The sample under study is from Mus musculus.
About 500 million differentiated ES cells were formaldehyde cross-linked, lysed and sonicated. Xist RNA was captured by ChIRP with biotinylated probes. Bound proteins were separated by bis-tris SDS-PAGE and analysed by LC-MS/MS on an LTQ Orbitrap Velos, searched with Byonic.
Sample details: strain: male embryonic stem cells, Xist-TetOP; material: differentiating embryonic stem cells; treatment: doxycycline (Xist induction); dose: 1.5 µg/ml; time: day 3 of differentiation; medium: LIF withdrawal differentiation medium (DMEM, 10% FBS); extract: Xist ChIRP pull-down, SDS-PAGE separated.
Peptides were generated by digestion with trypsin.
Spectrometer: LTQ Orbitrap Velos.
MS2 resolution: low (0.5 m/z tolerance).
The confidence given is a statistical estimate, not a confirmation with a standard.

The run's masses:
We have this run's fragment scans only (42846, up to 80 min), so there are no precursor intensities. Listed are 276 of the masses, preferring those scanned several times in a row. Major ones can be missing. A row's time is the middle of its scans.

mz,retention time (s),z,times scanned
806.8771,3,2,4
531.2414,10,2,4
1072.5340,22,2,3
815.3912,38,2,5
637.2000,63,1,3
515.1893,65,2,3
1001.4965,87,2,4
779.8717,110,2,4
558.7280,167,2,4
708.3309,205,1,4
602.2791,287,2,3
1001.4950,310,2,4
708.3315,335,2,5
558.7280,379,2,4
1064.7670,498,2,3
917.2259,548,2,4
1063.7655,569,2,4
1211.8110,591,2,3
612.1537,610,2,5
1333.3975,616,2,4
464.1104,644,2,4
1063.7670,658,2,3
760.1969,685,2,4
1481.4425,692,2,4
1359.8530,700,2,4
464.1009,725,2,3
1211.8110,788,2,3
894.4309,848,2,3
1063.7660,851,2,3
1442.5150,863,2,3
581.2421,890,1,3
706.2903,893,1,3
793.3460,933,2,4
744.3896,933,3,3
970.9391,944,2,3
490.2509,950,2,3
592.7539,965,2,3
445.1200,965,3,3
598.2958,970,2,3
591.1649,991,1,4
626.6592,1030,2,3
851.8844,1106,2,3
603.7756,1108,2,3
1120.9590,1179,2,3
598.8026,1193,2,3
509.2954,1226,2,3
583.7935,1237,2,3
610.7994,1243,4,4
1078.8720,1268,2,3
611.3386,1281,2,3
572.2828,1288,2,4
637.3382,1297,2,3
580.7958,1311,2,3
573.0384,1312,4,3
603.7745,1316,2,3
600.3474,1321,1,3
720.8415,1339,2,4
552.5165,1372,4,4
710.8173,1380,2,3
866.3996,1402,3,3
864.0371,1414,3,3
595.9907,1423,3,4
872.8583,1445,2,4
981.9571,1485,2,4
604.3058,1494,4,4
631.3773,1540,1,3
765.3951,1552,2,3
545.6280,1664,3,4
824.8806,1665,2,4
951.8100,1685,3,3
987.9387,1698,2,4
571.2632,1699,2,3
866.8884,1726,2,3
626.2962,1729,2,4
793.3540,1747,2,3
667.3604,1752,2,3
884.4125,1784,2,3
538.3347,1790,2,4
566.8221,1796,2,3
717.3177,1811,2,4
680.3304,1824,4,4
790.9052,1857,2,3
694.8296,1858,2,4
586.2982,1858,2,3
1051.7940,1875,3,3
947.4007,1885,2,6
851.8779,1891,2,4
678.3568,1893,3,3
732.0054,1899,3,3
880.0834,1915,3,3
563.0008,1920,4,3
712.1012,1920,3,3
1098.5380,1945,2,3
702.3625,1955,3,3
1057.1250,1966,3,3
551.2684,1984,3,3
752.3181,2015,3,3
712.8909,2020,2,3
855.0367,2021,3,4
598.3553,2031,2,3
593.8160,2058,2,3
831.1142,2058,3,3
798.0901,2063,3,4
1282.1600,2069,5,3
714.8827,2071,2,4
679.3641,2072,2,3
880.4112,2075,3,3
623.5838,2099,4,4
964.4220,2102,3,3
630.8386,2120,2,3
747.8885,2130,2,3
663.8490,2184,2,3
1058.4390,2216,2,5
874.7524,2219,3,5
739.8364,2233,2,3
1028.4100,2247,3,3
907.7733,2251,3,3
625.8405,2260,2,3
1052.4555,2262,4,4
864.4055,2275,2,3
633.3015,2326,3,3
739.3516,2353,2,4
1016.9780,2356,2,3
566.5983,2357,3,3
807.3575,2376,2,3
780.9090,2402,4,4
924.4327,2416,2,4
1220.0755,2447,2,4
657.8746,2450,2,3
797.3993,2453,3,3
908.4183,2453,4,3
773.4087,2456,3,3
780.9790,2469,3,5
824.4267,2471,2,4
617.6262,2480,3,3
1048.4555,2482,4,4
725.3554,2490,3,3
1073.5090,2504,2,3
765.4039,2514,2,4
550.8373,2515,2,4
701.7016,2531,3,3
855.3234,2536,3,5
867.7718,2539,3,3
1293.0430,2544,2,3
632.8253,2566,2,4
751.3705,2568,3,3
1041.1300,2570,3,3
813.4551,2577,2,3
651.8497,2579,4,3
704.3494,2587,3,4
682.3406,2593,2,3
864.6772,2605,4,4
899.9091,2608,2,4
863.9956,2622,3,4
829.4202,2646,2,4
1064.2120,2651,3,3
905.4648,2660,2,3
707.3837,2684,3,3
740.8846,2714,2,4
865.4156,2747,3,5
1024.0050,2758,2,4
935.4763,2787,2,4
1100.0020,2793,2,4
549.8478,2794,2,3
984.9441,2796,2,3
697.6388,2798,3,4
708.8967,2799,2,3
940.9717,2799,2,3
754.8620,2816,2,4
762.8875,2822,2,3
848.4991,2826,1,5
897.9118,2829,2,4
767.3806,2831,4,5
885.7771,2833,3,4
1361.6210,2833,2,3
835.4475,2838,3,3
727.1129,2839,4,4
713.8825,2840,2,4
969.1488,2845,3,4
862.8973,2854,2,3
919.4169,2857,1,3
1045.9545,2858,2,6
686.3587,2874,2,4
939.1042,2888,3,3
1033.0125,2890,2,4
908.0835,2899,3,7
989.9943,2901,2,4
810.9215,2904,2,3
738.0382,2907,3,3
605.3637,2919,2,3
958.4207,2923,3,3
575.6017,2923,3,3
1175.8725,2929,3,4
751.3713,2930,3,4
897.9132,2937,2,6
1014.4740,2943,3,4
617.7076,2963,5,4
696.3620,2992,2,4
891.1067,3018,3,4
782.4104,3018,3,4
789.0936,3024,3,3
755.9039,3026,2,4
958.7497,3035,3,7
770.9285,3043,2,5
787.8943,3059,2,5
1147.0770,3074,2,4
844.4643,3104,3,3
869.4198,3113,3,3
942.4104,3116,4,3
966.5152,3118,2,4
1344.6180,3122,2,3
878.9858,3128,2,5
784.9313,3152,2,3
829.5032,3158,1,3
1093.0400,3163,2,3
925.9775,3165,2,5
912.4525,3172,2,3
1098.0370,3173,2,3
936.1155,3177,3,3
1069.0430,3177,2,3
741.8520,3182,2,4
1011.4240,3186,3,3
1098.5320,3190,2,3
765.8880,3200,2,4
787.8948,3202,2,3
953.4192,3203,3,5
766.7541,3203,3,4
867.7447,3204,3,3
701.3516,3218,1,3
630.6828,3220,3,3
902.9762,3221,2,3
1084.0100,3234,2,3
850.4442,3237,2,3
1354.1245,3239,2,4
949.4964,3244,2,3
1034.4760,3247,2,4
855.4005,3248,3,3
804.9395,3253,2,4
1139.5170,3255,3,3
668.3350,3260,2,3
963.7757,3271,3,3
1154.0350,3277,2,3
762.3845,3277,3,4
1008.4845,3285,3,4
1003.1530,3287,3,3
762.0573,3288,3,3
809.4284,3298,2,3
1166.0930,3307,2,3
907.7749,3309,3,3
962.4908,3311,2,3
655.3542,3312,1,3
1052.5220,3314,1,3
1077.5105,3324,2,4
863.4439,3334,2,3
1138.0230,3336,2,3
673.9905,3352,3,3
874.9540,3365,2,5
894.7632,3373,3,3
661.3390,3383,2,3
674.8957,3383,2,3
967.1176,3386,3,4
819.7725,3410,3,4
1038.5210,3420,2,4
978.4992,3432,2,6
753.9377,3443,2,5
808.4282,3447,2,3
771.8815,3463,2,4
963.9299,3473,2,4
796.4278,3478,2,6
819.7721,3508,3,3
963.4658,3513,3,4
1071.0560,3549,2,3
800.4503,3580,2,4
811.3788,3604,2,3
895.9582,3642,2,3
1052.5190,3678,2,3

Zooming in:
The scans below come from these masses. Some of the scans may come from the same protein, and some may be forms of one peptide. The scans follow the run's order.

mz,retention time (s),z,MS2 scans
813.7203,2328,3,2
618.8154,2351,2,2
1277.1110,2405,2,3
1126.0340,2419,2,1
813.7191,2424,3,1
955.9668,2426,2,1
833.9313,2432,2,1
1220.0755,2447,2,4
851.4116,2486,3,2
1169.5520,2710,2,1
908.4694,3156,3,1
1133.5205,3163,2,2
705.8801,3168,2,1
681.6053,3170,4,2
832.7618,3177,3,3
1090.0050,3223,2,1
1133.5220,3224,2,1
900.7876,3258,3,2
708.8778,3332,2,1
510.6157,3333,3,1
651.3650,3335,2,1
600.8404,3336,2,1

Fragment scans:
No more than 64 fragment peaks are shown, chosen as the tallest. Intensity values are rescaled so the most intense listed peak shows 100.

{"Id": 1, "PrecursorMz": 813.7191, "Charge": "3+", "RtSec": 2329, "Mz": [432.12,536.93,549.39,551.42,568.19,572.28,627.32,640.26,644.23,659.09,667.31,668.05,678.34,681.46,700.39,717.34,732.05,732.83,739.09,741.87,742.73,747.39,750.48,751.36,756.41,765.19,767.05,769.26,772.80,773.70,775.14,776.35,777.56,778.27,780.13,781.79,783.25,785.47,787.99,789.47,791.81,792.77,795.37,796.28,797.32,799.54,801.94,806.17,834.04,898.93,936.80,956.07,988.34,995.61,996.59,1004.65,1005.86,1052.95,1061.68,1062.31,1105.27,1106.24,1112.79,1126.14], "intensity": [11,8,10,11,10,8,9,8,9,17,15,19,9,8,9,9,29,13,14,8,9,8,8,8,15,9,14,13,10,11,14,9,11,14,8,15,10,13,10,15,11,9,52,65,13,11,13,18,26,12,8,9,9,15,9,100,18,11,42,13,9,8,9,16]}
Shortlist:
#1 TSENPDEGFKPSSGTVQELNFR [0.99]
Protein: Acetyl-CoA carboxylase 1 (Acaca, Q5SWU9) (or a close relative)
Marked peaks:
ion	m/z
b4	432.12
y4	549.39
b6	644.23
y12++	668.05
y5	678.34
b14++	717.34
y13++	732.05
y15++	834.04
y17++	956.07
y18++	1004.65
y19++	1061.68
y20++	1126.14

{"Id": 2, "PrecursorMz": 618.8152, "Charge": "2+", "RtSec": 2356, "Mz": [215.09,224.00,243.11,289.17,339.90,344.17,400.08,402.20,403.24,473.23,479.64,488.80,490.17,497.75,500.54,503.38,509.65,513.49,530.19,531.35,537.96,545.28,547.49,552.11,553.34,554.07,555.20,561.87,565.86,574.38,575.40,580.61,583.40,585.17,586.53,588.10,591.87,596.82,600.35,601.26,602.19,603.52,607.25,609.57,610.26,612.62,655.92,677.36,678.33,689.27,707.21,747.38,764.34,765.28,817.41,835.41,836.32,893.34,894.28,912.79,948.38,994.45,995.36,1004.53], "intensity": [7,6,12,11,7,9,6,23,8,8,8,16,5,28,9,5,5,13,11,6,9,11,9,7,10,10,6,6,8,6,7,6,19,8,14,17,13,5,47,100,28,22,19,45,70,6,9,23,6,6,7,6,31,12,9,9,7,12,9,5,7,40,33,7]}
Shortlist:
#1 LETESFQLNR [0.99]
Protein: Acetyl-CoA carboxylase 1 (Acaca, Q5SWU9)
Marked peaks:
ion	m/z
a2	215.09
b2	243.11
y2	289.17
b3	344.17
y3	402.20
y3 M+1	403.24
b4	473.23
y8++	497.75
y4	530.19
y9-H2O++	553.34
prec-H2O++	610.26
y5	677.36
y5 M+1	678.33
b6-H2O	689.27
b6	707.21
y6-NH3	747.38
y6	764.34
y6 M+1	765.28
b7-H2O	817.41
b7	835.41
y7	893.34
b8	948.38
y8	994.45

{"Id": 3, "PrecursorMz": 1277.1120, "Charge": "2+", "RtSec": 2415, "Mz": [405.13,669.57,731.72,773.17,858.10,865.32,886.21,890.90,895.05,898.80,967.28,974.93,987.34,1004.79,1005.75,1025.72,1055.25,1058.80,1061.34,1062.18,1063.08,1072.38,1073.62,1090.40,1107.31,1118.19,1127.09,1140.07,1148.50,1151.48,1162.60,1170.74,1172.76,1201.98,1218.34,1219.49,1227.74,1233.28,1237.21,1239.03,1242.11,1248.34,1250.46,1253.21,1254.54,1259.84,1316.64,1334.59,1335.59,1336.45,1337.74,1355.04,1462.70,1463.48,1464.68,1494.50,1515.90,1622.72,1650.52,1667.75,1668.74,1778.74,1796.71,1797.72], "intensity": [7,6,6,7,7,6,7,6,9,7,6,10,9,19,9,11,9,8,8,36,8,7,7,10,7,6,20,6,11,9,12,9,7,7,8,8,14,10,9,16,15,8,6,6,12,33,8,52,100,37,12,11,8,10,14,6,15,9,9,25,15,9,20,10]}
Shortlist:
#1 ITSENPDEGFKPSSGTVQELN[Deamidated]FR [0.50]
#2 ITSENPDEGFKPSSGTVQ[Deamidated]ELNFR [0.30]
Same sequence; the site is what is uncertain.
Protein: Acetyl-CoA carboxylase 1 (Acaca, Q5SWU9) (or a close relative), if the peptide is right
Marked peaks (first sequence):
ion	m/z
b8	886.21
y16++	898.80
y18++	1004.79
y19++	1062.18
b10-H2O	1072.38
b10-NH3	1073.62
b10	1090.40
y10	1151.48
b11	1218.34
y12	1335.59
y12 M+1	1336.45
y13	1463.48
y15	1667.75
y15 M+1	1668.74
y16-H2O	1778.74
y16	1796.71
y16 M+1	1797.72

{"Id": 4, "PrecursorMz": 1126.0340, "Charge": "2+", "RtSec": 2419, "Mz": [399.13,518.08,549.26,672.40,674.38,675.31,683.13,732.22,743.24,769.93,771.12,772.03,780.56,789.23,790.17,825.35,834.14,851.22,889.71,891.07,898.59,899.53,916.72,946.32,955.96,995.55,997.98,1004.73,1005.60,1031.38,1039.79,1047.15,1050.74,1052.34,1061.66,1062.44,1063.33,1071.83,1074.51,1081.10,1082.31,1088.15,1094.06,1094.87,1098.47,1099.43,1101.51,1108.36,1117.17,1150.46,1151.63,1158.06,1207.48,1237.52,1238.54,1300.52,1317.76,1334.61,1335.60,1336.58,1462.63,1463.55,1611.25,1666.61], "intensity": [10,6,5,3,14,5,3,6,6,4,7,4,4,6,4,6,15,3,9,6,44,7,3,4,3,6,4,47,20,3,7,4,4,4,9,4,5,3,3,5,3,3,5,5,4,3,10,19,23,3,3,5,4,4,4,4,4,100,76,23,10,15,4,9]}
Relative to scan 1, the neutral mass is about 188.08 Da lighter. The peaks in common include scan 1's y4, y15++, y17++, y18++ and y19++.
Shortlist:
#1 ENPDEGFKPSSGTVQELNFR [0.99]
Protein: Acetyl-CoA carboxylase 1 (Acaca, Q5SWU9) (or a close relative)
Marked peaks:
ion	m/z
y4	549.26
b7-H2O	771.12
b7-H2O M+1	772.03
y15++	834.14
y16++	898.59
y17++	955.96
y18++	1004.73
y19++	1061.66
y9	1063.33
b10	1101.51
prec-H2O++	1117.17
y10	1150.46
y11	1237.52
y11 M+1	1238.54
y12	1334.61
y12 M+1	1335.60
y13	1462.63
y15	1666.61

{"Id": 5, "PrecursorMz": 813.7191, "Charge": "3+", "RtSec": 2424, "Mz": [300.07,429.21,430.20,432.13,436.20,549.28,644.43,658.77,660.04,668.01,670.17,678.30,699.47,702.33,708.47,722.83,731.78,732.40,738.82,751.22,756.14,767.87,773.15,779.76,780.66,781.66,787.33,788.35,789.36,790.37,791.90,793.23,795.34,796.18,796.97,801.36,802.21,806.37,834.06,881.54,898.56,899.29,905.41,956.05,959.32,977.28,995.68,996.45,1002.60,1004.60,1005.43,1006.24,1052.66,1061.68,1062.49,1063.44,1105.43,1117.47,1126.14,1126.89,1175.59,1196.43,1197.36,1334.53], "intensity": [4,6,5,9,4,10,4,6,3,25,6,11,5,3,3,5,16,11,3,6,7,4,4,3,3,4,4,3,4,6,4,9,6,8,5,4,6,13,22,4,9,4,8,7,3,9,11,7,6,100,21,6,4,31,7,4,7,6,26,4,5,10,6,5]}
The same precursor as scan 1, but 2 min later. Recurring here: scan 1's y5, y12++, y13++, y15++, y17++, y18++, y19++ and y20++.
Shortlist:
#1 TSENPDEGFKPSSGTVQELNFR [0.99]
Protein: Acetyl-CoA carboxylase 1 (Acaca, Q5SWU9) (or a close relative)
Marked peaks:
ion	m/z
b3-H2O	300.07
b4	432.13
y3	436.20
y4	549.28
y12++	668.01
y5	678.30
y13++	731.78
b15++	767.87
y6-NH3	789.36
y6	806.37
y15++	834.06
b17++	881.54
y16++	898.56
y7	905.41
y17++	956.05
b9-H2O	959.32
b9	977.28
y18-H2O++	995.68
b19++	1002.60
y18++	1004.60
y19++	1061.68
b10	1105.43
y20++	1126.14

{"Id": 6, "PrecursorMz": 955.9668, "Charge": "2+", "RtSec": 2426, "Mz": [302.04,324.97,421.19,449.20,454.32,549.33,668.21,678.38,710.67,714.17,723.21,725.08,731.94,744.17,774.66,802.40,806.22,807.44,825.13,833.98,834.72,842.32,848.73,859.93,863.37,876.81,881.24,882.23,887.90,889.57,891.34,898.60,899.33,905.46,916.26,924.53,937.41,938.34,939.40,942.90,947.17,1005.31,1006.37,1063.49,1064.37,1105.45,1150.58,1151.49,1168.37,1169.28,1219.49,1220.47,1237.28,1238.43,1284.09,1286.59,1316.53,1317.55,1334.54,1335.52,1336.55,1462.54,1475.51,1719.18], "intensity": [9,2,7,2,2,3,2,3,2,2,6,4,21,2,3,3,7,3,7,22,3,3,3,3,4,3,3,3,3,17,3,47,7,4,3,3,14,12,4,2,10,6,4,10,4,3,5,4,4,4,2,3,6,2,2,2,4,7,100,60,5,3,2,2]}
Relative to scan 4, the neutral mass is about 340.13 Da lighter. The peaks in common include scan 4's y9, y10, y12, y15++ and y16++.
Shortlist:
#1 DEGFKPSSGTVQELNFR [0.99]
Protein: Acetyl-CoA carboxylase 1 (Acaca, Q5SWU9) (or a close relative)
Marked peaks:
ion	m/z
b3	302.04
a4	421.19
b4	449.20
y5	678.38
y13++	731.94
b7-NH3	744.17
y6	806.22
y15++	833.98
y16-H2O++	889.57
y16++	898.60
prec-H2O++	947.17
y9	1063.49
y9 M+1	1064.37
b11	1105.45
y10	1150.58
y10 M+1	1151.49
y11-H2O	1219.49
y11-NH3	1220.47
y12-H2O	1316.53
y12-NH3	1317.55
y12	1334.54
y12 M+1	1335.52
b14	1475.51

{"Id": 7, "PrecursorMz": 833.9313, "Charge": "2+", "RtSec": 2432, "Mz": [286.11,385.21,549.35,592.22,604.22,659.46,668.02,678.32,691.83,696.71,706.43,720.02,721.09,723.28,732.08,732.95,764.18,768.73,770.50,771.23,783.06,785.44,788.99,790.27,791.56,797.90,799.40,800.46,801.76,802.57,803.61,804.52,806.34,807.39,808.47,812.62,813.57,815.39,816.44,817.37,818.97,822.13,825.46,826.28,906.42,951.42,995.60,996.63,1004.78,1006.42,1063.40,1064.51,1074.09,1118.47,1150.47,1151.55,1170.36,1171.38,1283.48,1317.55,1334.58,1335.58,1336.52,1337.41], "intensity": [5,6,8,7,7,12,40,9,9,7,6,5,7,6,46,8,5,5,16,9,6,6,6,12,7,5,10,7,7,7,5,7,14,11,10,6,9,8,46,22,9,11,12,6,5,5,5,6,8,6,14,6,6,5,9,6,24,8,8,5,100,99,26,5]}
Against scan 6, this peptide measures about 244.07 Da lighter. Recurring here: scan 6's y5, y6, y9, y10, y12 and y13++.
Shortlist:
#1 GFKPSSGTVQELNFR [0.99]
Protein: Acetyl-CoA carboxylase 1 (Acaca, Q5SWU9) (or a close relative)
Marked peaks:
ion	m/z
y4	549.35
b6	604.22
y12++	668.02
y5	678.32
y13++	732.08
y6	806.34
y8	1006.42
y9	1063.40
y9 M+1	1064.51
b11	1118.47
y10	1150.47
y10 M+1	1151.55
y12	1334.58
y12 M+1	1335.58

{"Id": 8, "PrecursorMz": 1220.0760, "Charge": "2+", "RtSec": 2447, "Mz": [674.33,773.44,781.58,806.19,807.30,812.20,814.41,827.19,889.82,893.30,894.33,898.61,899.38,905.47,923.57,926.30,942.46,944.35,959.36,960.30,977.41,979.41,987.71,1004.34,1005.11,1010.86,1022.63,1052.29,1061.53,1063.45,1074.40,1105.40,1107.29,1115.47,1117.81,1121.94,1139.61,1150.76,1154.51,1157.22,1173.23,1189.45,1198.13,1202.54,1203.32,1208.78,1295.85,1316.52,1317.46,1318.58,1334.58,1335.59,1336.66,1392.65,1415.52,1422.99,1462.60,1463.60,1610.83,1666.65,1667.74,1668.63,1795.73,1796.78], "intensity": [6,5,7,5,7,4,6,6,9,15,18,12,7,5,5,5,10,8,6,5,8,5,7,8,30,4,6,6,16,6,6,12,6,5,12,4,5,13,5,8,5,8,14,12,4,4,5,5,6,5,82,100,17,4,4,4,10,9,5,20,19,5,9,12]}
The same neutral mass as scan 5, in a different charge state and at about the same time. Recurring here: that scan's b9, b10, y6, y7, y16++ and y19++.
Shortlist:
#1 TSENPDEGFKPSSGTVQELNFR [0.99]
Protein: Acetyl-CoA carboxylase 1 (Acaca, Q5SWU9) (or a close relative)
Marked peaks:
ion	m/z
y6	806.19
b8-H2O	812.20
y16++	898.61
y7	905.47
b9-H2O	959.36
b9	977.41
y19++	1061.53
y9	1063.45
b10	1105.40
y10	1150.76
b11	1202.54
y12-H2O	1316.52
y12	1334.58
b14-H2O	1415.52
y13	1462.60
y13 M+1	1463.60
y15	1666.65
y15 M+1	1667.74
y16	1795.73

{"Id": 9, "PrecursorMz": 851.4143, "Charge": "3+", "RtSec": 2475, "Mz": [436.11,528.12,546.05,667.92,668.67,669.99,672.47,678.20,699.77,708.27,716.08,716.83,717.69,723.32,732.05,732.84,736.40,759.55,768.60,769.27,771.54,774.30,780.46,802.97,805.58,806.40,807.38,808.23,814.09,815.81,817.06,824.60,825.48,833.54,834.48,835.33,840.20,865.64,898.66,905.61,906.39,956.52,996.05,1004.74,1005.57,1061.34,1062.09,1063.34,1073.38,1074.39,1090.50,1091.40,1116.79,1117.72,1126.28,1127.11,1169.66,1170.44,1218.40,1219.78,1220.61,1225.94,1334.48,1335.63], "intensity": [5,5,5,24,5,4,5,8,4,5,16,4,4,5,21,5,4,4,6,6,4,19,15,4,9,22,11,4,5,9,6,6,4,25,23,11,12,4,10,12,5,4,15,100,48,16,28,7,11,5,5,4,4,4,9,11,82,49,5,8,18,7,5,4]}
Relative to scan 8, the neutral mass is about 113.08 Da heavier. Shared peaks include that scan's y6, y7, y16++ and y19++. Moved by the same mass: scan 8's b9 to 1090.50 (b10 here).
Shortlist:
#1 ITSENPDEGFKPSSGTVQELNFR [0.99]
Protein: Acetyl-CoA carboxylase 1 (Acaca, Q5SWU9) (or a close relative)
Marked peaks:
ion	m/z
y3	436.11
y12++	667.92
y5	678.20
y13++	732.05
b15++ or y21-H2O+++	774.30
y21+++	780.46
y14++	805.58
y6	806.40
y6 M+1	807.38
b16-H2O++ or b16-NH3++	815.81
b16++	824.60
y16++	898.66
y7	905.61
y18++	1004.74
y19++	1061.34
b10-NH3	1073.38
b10-NH3 M+1	1074.39
b10	1090.50
y20++	1126.28
y21++	1169.66

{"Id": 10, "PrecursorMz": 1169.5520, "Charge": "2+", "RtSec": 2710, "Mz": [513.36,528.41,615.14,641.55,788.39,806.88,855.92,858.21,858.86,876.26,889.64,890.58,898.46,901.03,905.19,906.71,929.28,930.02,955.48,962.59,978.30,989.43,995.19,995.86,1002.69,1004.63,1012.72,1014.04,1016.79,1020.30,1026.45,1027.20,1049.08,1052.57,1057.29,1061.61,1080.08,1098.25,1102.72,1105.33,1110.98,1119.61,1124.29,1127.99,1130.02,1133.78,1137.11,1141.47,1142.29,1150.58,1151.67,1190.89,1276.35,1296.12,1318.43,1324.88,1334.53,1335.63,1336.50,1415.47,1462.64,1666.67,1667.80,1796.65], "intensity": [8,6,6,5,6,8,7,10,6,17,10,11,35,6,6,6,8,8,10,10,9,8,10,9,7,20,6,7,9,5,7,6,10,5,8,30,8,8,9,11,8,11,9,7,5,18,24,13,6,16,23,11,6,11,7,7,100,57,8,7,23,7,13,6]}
Compared with scan 4, the neutral mass is about 87.04 Da heavier. The peaks in common include scan 4's y10, y12, y13, y15, y16++ and y19++.
Shortlist:
#1 SENPDEGFKPSSGTVQELNFR [0.90]
Protein: Acetyl-CoA carboxylase 1 (Acaca, Q5SWU9) (or a close relative)
Marked peaks:
ion	m/z
y6-H2O	788.39
b8-H2O	858.21
b8	876.26
y16-H2O++	889.64
y16++	898.46
y8-NH3	989.43
y18++ or b9	1004.63
y19-H2O++	1052.57
y19++	1061.61
y10	1150.58
y12	1334.53
y12 M+1	1335.63
b14-H2O	1415.47
y13	1462.64
y15	1666.67

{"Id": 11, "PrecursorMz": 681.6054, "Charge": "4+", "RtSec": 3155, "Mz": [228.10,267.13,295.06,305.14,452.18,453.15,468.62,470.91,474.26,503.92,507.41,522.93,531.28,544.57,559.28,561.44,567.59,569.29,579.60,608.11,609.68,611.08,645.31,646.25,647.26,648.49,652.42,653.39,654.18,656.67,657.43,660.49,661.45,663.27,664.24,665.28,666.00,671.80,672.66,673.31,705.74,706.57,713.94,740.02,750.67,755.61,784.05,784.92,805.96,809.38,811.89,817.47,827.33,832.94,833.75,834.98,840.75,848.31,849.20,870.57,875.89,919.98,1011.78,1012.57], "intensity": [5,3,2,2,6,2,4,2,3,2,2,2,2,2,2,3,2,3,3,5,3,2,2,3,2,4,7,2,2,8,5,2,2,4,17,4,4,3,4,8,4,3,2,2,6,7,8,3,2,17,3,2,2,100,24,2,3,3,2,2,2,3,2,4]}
Shortlist:
#1 VQAERPDTM[Oxidation]LGVVC[Propionamide]GALHVADVSLR [0.99]
Protein: Acetyl-CoA carboxylase 1 (Acaca, Q5SWU9)
Marked peaks:
ion	m/z
b2	228.10
y4	474.26
b6-NH3	664.24
b6-NH3 M+1	665.28
y14++	755.61
y22+++	809.38
y23+++	832.94

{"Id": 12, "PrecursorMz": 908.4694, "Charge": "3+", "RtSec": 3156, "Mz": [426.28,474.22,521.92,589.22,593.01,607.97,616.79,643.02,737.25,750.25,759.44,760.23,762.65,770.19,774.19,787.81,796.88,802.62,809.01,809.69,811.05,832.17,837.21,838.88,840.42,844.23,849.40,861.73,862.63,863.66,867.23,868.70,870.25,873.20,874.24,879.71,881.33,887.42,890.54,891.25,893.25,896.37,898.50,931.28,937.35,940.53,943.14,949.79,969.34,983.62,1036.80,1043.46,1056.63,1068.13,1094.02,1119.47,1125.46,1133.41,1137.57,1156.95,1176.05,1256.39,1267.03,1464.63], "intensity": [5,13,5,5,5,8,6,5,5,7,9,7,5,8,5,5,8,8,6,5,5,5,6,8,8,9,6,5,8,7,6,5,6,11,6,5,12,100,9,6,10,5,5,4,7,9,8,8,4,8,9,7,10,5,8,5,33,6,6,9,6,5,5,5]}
Shortlist:
#1 VQAERPDTM[Oxidation]LGVVC[Propionamide]GALHVADVSLR [0.90]
Protein: Acetyl-CoA carboxylase 1 (Acaca, Q5SWU9)
Marked peaks:
ion	m/z
y4	474.22
y5	589.22
b11++	607.97
y7	759.44
y16++	840.42
y8	896.37
b20++	1068.13
b21++	1125.46
y11	1137.57

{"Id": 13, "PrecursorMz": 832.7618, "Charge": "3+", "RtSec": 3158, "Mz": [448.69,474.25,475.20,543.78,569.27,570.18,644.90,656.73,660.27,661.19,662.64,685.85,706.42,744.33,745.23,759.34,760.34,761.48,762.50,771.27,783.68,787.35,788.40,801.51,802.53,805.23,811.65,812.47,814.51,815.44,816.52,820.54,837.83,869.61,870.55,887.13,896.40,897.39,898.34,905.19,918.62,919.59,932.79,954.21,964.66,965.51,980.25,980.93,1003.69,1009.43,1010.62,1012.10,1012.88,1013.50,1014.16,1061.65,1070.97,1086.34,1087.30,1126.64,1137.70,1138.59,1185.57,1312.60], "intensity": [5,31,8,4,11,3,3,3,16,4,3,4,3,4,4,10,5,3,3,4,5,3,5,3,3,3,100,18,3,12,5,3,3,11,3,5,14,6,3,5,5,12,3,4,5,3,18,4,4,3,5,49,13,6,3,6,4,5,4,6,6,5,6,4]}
Against scan 12, the neutral mass is about 227.12 Da lighter. Shared peaks include that scan's y4, y7, y8 and y11. Shifted by that mass, divided by the ion's charge: scan 12's b21++ to 1012.10 (b19++ here).
Shortlist:
#1 AERPDTM[Oxidation]LGVVC[Propionamide]GALHVADVSLR [0.99]
Protein: Acetyl-CoA carboxylase 1 (Acaca, Q5SWU9)
Marked peaks:
ion	m/z
y4	474.25
y4 M+1	475.20
b5 or y11++	569.27
y6	660.27
y6 M+1	661.19
b14++	744.33
y7	759.34
y7 M+1	760.34
b16++	869.61
y8	896.40
y8 M+1	897.39
y9	1009.43
b19++	1012.10
y11	1137.70
y11 M+1	1138.59
b11	1185.57

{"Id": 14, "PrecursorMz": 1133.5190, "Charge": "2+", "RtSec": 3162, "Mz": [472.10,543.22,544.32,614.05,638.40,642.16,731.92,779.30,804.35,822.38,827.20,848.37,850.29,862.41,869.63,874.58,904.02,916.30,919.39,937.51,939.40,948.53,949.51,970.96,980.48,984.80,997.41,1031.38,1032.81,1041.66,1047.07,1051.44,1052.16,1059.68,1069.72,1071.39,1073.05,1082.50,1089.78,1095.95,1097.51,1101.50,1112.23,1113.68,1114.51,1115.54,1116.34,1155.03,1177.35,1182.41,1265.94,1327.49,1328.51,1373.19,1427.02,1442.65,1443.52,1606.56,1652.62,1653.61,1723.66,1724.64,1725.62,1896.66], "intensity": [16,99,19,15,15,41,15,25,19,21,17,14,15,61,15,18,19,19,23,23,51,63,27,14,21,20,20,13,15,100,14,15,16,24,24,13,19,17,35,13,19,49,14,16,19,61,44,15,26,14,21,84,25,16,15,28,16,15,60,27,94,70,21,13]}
Shortlist:
#1 SPWGDAPIDFENSAHVPC[Propionamide]PR [0.99]
Protein: Acetyl-CoA carboxylase 1 (Acaca, Q5SWU9)
Marked peaks:
ion	m/z
y4 or b5	543.22
b6	614.05
y5	642.16
y6	779.30
y7	850.29
y15++ or b16++	862.41
y8-H2O	919.39
y8	937.51
b9	939.40
y17++	948.53
y18++	1041.66
y9	1051.44
y19++	1089.78
y11	1327.49
y11 M+1	1328.51
y12	1442.65
y12 M+1	1443.52
b15-H2O	1606.56
y14	1652.62
y14 M+1	1653.61
y15 or b16	1723.66

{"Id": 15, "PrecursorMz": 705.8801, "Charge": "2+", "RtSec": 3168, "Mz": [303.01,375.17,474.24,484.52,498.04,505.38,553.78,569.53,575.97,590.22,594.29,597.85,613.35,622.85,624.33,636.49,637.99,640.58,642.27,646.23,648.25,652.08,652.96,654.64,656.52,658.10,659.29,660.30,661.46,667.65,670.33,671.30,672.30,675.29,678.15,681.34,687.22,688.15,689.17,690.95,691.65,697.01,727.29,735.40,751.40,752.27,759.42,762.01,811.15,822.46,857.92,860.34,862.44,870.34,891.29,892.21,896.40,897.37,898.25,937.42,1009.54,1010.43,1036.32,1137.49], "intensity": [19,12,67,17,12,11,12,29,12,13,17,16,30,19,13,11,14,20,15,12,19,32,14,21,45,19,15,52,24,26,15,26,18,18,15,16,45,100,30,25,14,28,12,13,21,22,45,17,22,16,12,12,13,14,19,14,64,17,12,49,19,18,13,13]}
Against scan 13, this peptide measures about 1085.52 Da lighter. The peaks in common include that scan's y4, y6, y7, y8, y9 and y11.
Shortlist:
#1 VC[Propionamide]GALHVADVSLR [0.99]
Protein: Acetyl-CoA carboxylase 1 (Acaca, Q5SWU9)
Marked peaks:
ion	m/z
a3	303.01
y3	375.17
y4	474.24
y9++	505.38
y6-H2O	642.27
y12++	656.52
y6	660.30
y6 M+1	661.46
prec-H2O++	697.01
b7	751.40
y7	759.42
b8	822.46
y8	896.40
y8 M+1	897.37
b9	937.42
y9	1009.54
y11	1137.49

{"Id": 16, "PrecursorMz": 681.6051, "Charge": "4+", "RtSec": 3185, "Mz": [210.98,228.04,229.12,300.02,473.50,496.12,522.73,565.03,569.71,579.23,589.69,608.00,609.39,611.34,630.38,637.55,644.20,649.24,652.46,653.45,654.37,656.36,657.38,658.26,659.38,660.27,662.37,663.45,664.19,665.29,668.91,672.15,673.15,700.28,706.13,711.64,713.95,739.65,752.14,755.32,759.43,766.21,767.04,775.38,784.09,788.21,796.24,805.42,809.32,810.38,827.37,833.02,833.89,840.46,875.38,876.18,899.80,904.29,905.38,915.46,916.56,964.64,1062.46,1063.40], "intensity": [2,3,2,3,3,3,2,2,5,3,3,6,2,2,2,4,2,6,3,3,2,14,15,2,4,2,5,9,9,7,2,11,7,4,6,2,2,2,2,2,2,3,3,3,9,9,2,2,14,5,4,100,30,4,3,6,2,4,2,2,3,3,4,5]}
The same precursor as scan 11. Shared peaks include scan 11's b2, y22+++ and y23+++.
Shortlist:
#1 VQAERPDTM[Oxidation]LGVVC[Propionamide]GALHVADVSLR [0.99]
Protein: Acetyl-CoA carboxylase 1 (Acaca, Q5SWU9)
Marked peaks:
ion	m/z
b2	228.04
y12++	656.36
b12++	657.38
b6-H2O	663.45
b6-NH3	664.19
y13++	706.13
y7	759.43
y15++	784.09
y22+++	809.32
y23+++	833.02
y16++	840.46
y18++	964.64

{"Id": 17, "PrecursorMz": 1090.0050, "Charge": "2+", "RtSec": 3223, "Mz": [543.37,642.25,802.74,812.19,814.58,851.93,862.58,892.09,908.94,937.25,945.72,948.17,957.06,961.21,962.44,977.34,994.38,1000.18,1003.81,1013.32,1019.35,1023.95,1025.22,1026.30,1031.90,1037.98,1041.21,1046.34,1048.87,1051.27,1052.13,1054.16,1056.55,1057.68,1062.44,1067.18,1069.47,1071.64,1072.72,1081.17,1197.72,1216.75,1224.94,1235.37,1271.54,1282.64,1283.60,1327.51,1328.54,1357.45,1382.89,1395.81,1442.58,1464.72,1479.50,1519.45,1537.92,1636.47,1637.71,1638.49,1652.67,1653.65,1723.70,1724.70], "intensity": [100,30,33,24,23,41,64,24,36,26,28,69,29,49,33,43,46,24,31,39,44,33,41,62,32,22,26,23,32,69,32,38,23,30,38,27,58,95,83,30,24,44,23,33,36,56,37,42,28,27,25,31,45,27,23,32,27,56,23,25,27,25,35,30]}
Compared with scan 14, the neutral mass is about 87.03 Da lighter. Shared peaks include that scan's y5, y8, y9, y11, y12, y14 and y18++.
Shortlist:
#1 PWGDAPIDFENSAHVPC[Propionamide]PR [0.99]
Protein: Acetyl-CoA carboxylase 1 (Acaca, Q5SWU9)
Marked peaks:
ion	m/z
y5	642.25
y15++	862.58
y8	937.25
y18++	1041.21
y9	1051.27
y9 M+1	1052.13
prec-H2O++	1081.17
y11	1327.51
y11 M+1	1328.54
y12	1442.58
b15	1636.47
y14	1652.67
y14 M+1	1653.65
y15	1723.70
y15 M+1	1724.70

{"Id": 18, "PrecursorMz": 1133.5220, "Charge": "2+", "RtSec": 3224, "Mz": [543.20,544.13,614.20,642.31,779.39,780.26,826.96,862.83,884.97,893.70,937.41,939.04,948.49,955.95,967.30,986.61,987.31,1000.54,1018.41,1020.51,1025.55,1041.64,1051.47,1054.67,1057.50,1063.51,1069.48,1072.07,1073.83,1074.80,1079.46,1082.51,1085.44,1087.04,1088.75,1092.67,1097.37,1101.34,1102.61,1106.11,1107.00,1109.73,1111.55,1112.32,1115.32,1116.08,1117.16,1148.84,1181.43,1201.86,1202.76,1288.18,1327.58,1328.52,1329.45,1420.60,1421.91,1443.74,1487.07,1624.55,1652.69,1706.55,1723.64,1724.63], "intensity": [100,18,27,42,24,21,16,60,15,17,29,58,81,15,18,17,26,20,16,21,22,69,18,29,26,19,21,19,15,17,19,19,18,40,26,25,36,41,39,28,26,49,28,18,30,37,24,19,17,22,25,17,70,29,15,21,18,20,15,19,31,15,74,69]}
Same precursor as scan 14. Recurring here: that scan's y5, y6, y8, y9, y11, y14, y17++ and y18++.
Shortlist:
#1 SPWGDAPIDFENSAHVPC[Propionamide]PR [0.99]
Protein: Acetyl-CoA carboxylase 1 (Acaca, Q5SWU9)
Marked peaks:
ion	m/z
y4 or b5	543.20
b6	614.20
y5	642.31
y6	779.39
y14++	826.96
y15++ or b16++	862.83
y8	937.41
y17++	948.49
y18++	1041.64
y9	1051.47
y11	1327.58
y11 M+1	1328.52
b15	1624.55
y14	1652.69
y15 or b16	1723.64

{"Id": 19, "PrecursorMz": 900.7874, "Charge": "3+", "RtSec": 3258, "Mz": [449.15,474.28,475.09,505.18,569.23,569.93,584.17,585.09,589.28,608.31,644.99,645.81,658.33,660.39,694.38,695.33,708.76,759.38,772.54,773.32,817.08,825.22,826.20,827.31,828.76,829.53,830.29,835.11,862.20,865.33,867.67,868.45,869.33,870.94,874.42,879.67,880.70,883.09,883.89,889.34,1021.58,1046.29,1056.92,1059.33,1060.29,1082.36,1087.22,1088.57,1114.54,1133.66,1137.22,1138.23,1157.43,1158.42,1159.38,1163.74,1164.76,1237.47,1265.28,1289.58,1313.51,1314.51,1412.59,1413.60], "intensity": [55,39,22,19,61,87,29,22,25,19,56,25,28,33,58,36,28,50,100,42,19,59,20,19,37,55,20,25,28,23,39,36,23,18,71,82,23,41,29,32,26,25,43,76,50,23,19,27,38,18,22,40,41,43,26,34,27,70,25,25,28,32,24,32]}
Compared with scan 12, the neutral mass is about 23.05 Da lighter. Recurring here: scan 12's y4, y5 and y7. Shifted by that mass, divided by the ion's charge: that scan's b20++ to 1056.92, y16++ to 828.76.
Shortlist:
#1 VQAERPDTM[Oxidation]LGVVC[Trioxidation]GALHVADVSLR [0.85]
Protein: Acetyl-CoA carboxylase 1 (Acaca, Q5SWU9)
Marked peaks:
ion	m/z
b8++ or y8++	449.15
y4	474.28
y9++	505.18
b5	584.17
y5	589.28
y12++	644.99
y6	660.39
y13++	694.38
y7	759.38
y15++	772.54
y23+++	825.22
y16++	828.76
b20++	1056.92
y20++	1059.33
y21++	1137.22
b10	1157.43
b22++	1163.74
y23++	1237.47
b12	1313.51
b13	1412.59

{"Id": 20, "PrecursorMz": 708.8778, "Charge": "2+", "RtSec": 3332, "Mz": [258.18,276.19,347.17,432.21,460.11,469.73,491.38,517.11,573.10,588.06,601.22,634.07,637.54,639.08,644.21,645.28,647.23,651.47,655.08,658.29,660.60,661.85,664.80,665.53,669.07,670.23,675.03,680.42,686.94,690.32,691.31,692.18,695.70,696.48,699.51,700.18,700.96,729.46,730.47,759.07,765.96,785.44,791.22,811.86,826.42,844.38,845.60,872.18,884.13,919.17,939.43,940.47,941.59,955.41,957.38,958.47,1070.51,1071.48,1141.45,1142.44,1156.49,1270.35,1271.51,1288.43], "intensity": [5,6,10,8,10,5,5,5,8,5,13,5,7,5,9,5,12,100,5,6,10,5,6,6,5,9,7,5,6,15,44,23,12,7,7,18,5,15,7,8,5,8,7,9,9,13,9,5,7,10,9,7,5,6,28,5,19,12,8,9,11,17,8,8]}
Shortlist:
#1 DTGWLDRLIAEK [0.99]
Protein: Acetyl-CoA carboxylase 1 (Acaca, Q5SWU9)
Marked peaks:
ion	m/z
y2-H2O	258.18
y2	276.19
y3	347.17
a4	432.21
b4 or y4	460.11
y10++	601.22
y11++	651.47
b6-H2O	670.23
y6	729.46
y6 M+1	730.47
y7-H2O or b7-H2O	826.42
y7 or b7	844.38
b8-H2O or y8-H2O	939.43
b8 or y8	957.38
b9	1070.51
b9 M+1	1071.48
b10	1141.45
b11	1270.35
b11 M+1	1271.51

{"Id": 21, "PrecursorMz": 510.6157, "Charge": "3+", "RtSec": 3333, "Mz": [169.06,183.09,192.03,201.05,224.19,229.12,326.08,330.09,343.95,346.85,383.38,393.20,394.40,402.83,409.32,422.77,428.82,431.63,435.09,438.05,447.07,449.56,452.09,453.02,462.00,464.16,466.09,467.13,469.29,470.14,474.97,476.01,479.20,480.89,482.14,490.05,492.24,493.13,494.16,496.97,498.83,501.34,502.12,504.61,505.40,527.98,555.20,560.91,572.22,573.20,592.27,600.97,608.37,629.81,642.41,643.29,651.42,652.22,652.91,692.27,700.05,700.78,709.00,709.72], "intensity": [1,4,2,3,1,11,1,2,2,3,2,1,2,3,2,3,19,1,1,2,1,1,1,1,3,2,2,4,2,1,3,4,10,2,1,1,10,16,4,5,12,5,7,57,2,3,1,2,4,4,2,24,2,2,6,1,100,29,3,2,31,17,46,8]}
Shortlist:
#1 IDTGWLDRLIAEK [0.99]
Protein: Acetyl-CoA carboxylase 1 (Acaca, Q5SWU9)
Marked peaks:
ion	m/z
a2	201.05
b2	229.12
y7++	422.77
y11-H2O+++ or y11-NH3+++	428.82
y8++ or b8++	479.20
prec-H2O+++	504.61
y9++	572.22
y10++	600.97
y11++	651.42
y12-H2O++	700.05
y12++	709.00

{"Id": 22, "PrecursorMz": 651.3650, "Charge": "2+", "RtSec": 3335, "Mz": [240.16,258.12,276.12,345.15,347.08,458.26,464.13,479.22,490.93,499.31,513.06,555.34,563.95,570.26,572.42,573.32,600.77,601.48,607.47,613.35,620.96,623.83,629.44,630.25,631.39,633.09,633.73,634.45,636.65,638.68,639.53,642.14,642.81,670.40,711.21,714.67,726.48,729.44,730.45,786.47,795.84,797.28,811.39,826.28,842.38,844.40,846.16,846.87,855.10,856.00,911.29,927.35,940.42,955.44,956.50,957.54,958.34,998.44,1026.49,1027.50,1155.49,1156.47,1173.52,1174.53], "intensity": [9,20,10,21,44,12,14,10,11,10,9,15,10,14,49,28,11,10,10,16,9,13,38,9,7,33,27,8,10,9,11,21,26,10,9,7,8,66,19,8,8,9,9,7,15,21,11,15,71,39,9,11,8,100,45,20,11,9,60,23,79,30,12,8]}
Against scan 20, this peptide measures about 115.03 Da lighter. Shared peaks include scan 20's y2, y3, y6 and y10++. Moved by the same mass: scan 20's b9 to 955.44 (b8 here), b10 to 1026.49 (b9 here), b11 to 1155.49 (b10 here).
Shortlist:
#1 TGWLDRLIAEK [0.99]
Protein: Acetyl-CoA carboxylase 1 (Acaca, Q5SWU9)
Marked peaks:
ion	m/z
y2-H2O	258.12
y2	276.12
b3	345.15
y3	347.08
b4	458.26
y8++	479.22
y9++	572.42
y5 or b5	573.32
y10++	600.77
y6	729.44
y6 M+1	730.45
b7	842.38
y7	844.40
y8-NH3	940.42
b8	955.44
b8 M+1	956.50
y8	957.54
y8 M+1	958.34
b9	1026.49
b9 M+1	1027.50
b10	1155.49
b10 M+1	1156.47

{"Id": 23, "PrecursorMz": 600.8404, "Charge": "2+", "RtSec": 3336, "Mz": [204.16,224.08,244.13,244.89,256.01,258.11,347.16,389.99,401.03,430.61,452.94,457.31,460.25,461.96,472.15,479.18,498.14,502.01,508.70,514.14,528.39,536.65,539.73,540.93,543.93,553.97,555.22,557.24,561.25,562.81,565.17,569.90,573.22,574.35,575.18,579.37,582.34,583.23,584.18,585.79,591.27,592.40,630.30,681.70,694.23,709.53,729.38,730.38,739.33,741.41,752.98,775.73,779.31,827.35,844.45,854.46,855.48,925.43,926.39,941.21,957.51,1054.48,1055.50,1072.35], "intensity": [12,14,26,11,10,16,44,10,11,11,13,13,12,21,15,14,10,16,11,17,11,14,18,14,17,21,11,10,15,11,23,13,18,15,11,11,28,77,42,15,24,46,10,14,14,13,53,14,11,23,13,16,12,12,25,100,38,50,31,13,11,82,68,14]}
Relative to scan 22, the neutral mass is about 101.05 Da lighter. Recurring here: that scan's y3, y6, y7 and y8. Shifted by that mass: that scan's b3 to 244.13 (b2 here), b7 to 741.41 (b6 here), b8 to 854.46 (b7 here), b9 to 925.43 (b8 here), b10 to 1054.48 (b9 here).
Shortlist:
#1 GWLDRLIAEK [0.99]
Protein: Acetyl-CoA carboxylase 1 (Acaca, Q5SWU9)
Marked peaks:
ion	m/z
b2	244.13
y2-H2O	258.11
y3	347.16
y4	460.25
b4	472.15
y5	573.22
y6	729.38
y6 M+1	730.38
b6	741.41
y7	844.45
b7	854.46
b7 M+1	855.48
b8	925.43
b8 M+1	926.39
y8	957.51
b9	1054.48
b9 M+1	1055.50

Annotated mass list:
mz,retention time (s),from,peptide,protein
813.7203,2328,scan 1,TSENPDEGFKPSSGTVQELNFR,Acaca (or a close relative)
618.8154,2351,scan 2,LETESFQLNR,Acaca
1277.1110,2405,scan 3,ITSENPDEGFKPSSGTVQELN[Deamidated]FR (only a guess),"Acaca (or a close relative), if the peptide is right"
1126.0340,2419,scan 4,ENPDEGFKPSSGTVQELNFR,Acaca (or a close relative)
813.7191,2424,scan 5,TSENPDEGFKPSSGTVQELNFR,Acaca (or a close relative)
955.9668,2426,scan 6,DEGFKPSSGTVQELNFR,Acaca (or a close relative)
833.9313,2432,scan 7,GFKPSSGTVQELNFR,Acaca (or a close relative)
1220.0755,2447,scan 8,TSENPDEGFKPSSGTVQELNFR,Acaca (or a close relative)
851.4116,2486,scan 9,ITSENPDEGFKPSSGTVQELNFR,Acaca (or a close relative)
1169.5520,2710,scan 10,SENPDEGFKPSSGTVQELNFR,Acaca (or a close relative)
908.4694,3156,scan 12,VQAERPDTM[Oxidation]LGVVC[Propionamide]GALHVADVSLR,Acaca
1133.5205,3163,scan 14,SPWGDAPIDFENSAHVPC[Propionamide]PR,Acaca
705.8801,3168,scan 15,VC[Propionamide]GALHVADVSLR,Acaca
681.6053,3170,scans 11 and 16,VQAERPDTM[Oxidation]LGVVC[Propionamide]GALHVADVSLR,Acaca
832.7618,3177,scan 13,AERPDTM[Oxidation]LGVVC[Propionamide]GALHVADVSLR,Acaca
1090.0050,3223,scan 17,PWGDAPIDFENSAHVPC[Propionamide]PR,Acaca
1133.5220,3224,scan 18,SPWGDAPIDFENSAHVPC[Propionamide]PR,Acaca
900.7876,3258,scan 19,VQAERPDTM[Oxidation]LGVVC[Trioxidation]GALHVADVSLR,Acaca
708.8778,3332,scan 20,DTGWLDRLIAEK,Acaca
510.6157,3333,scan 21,IDTGWLDRLIAEK,Acaca
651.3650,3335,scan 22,TGWLDRLIAEK,Acaca
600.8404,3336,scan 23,GWLDRLIAEK,Acaca

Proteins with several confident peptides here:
- Scans 1, 2, 4, 5, 6, 7, 8, 9, 10, 11, 12, 13, 14, 15, 16, 17, 18, 19, 20, 21, 22 and 23: 16 peptides of Acetyl-CoA carboxylase 1 (Acaca, Q5SWU9). These scans cover residues 482-501, 509-531 and 597-644 of its 2345 residues. 6 of the peptides could also come from a close relative. Scan 3 may belong here too.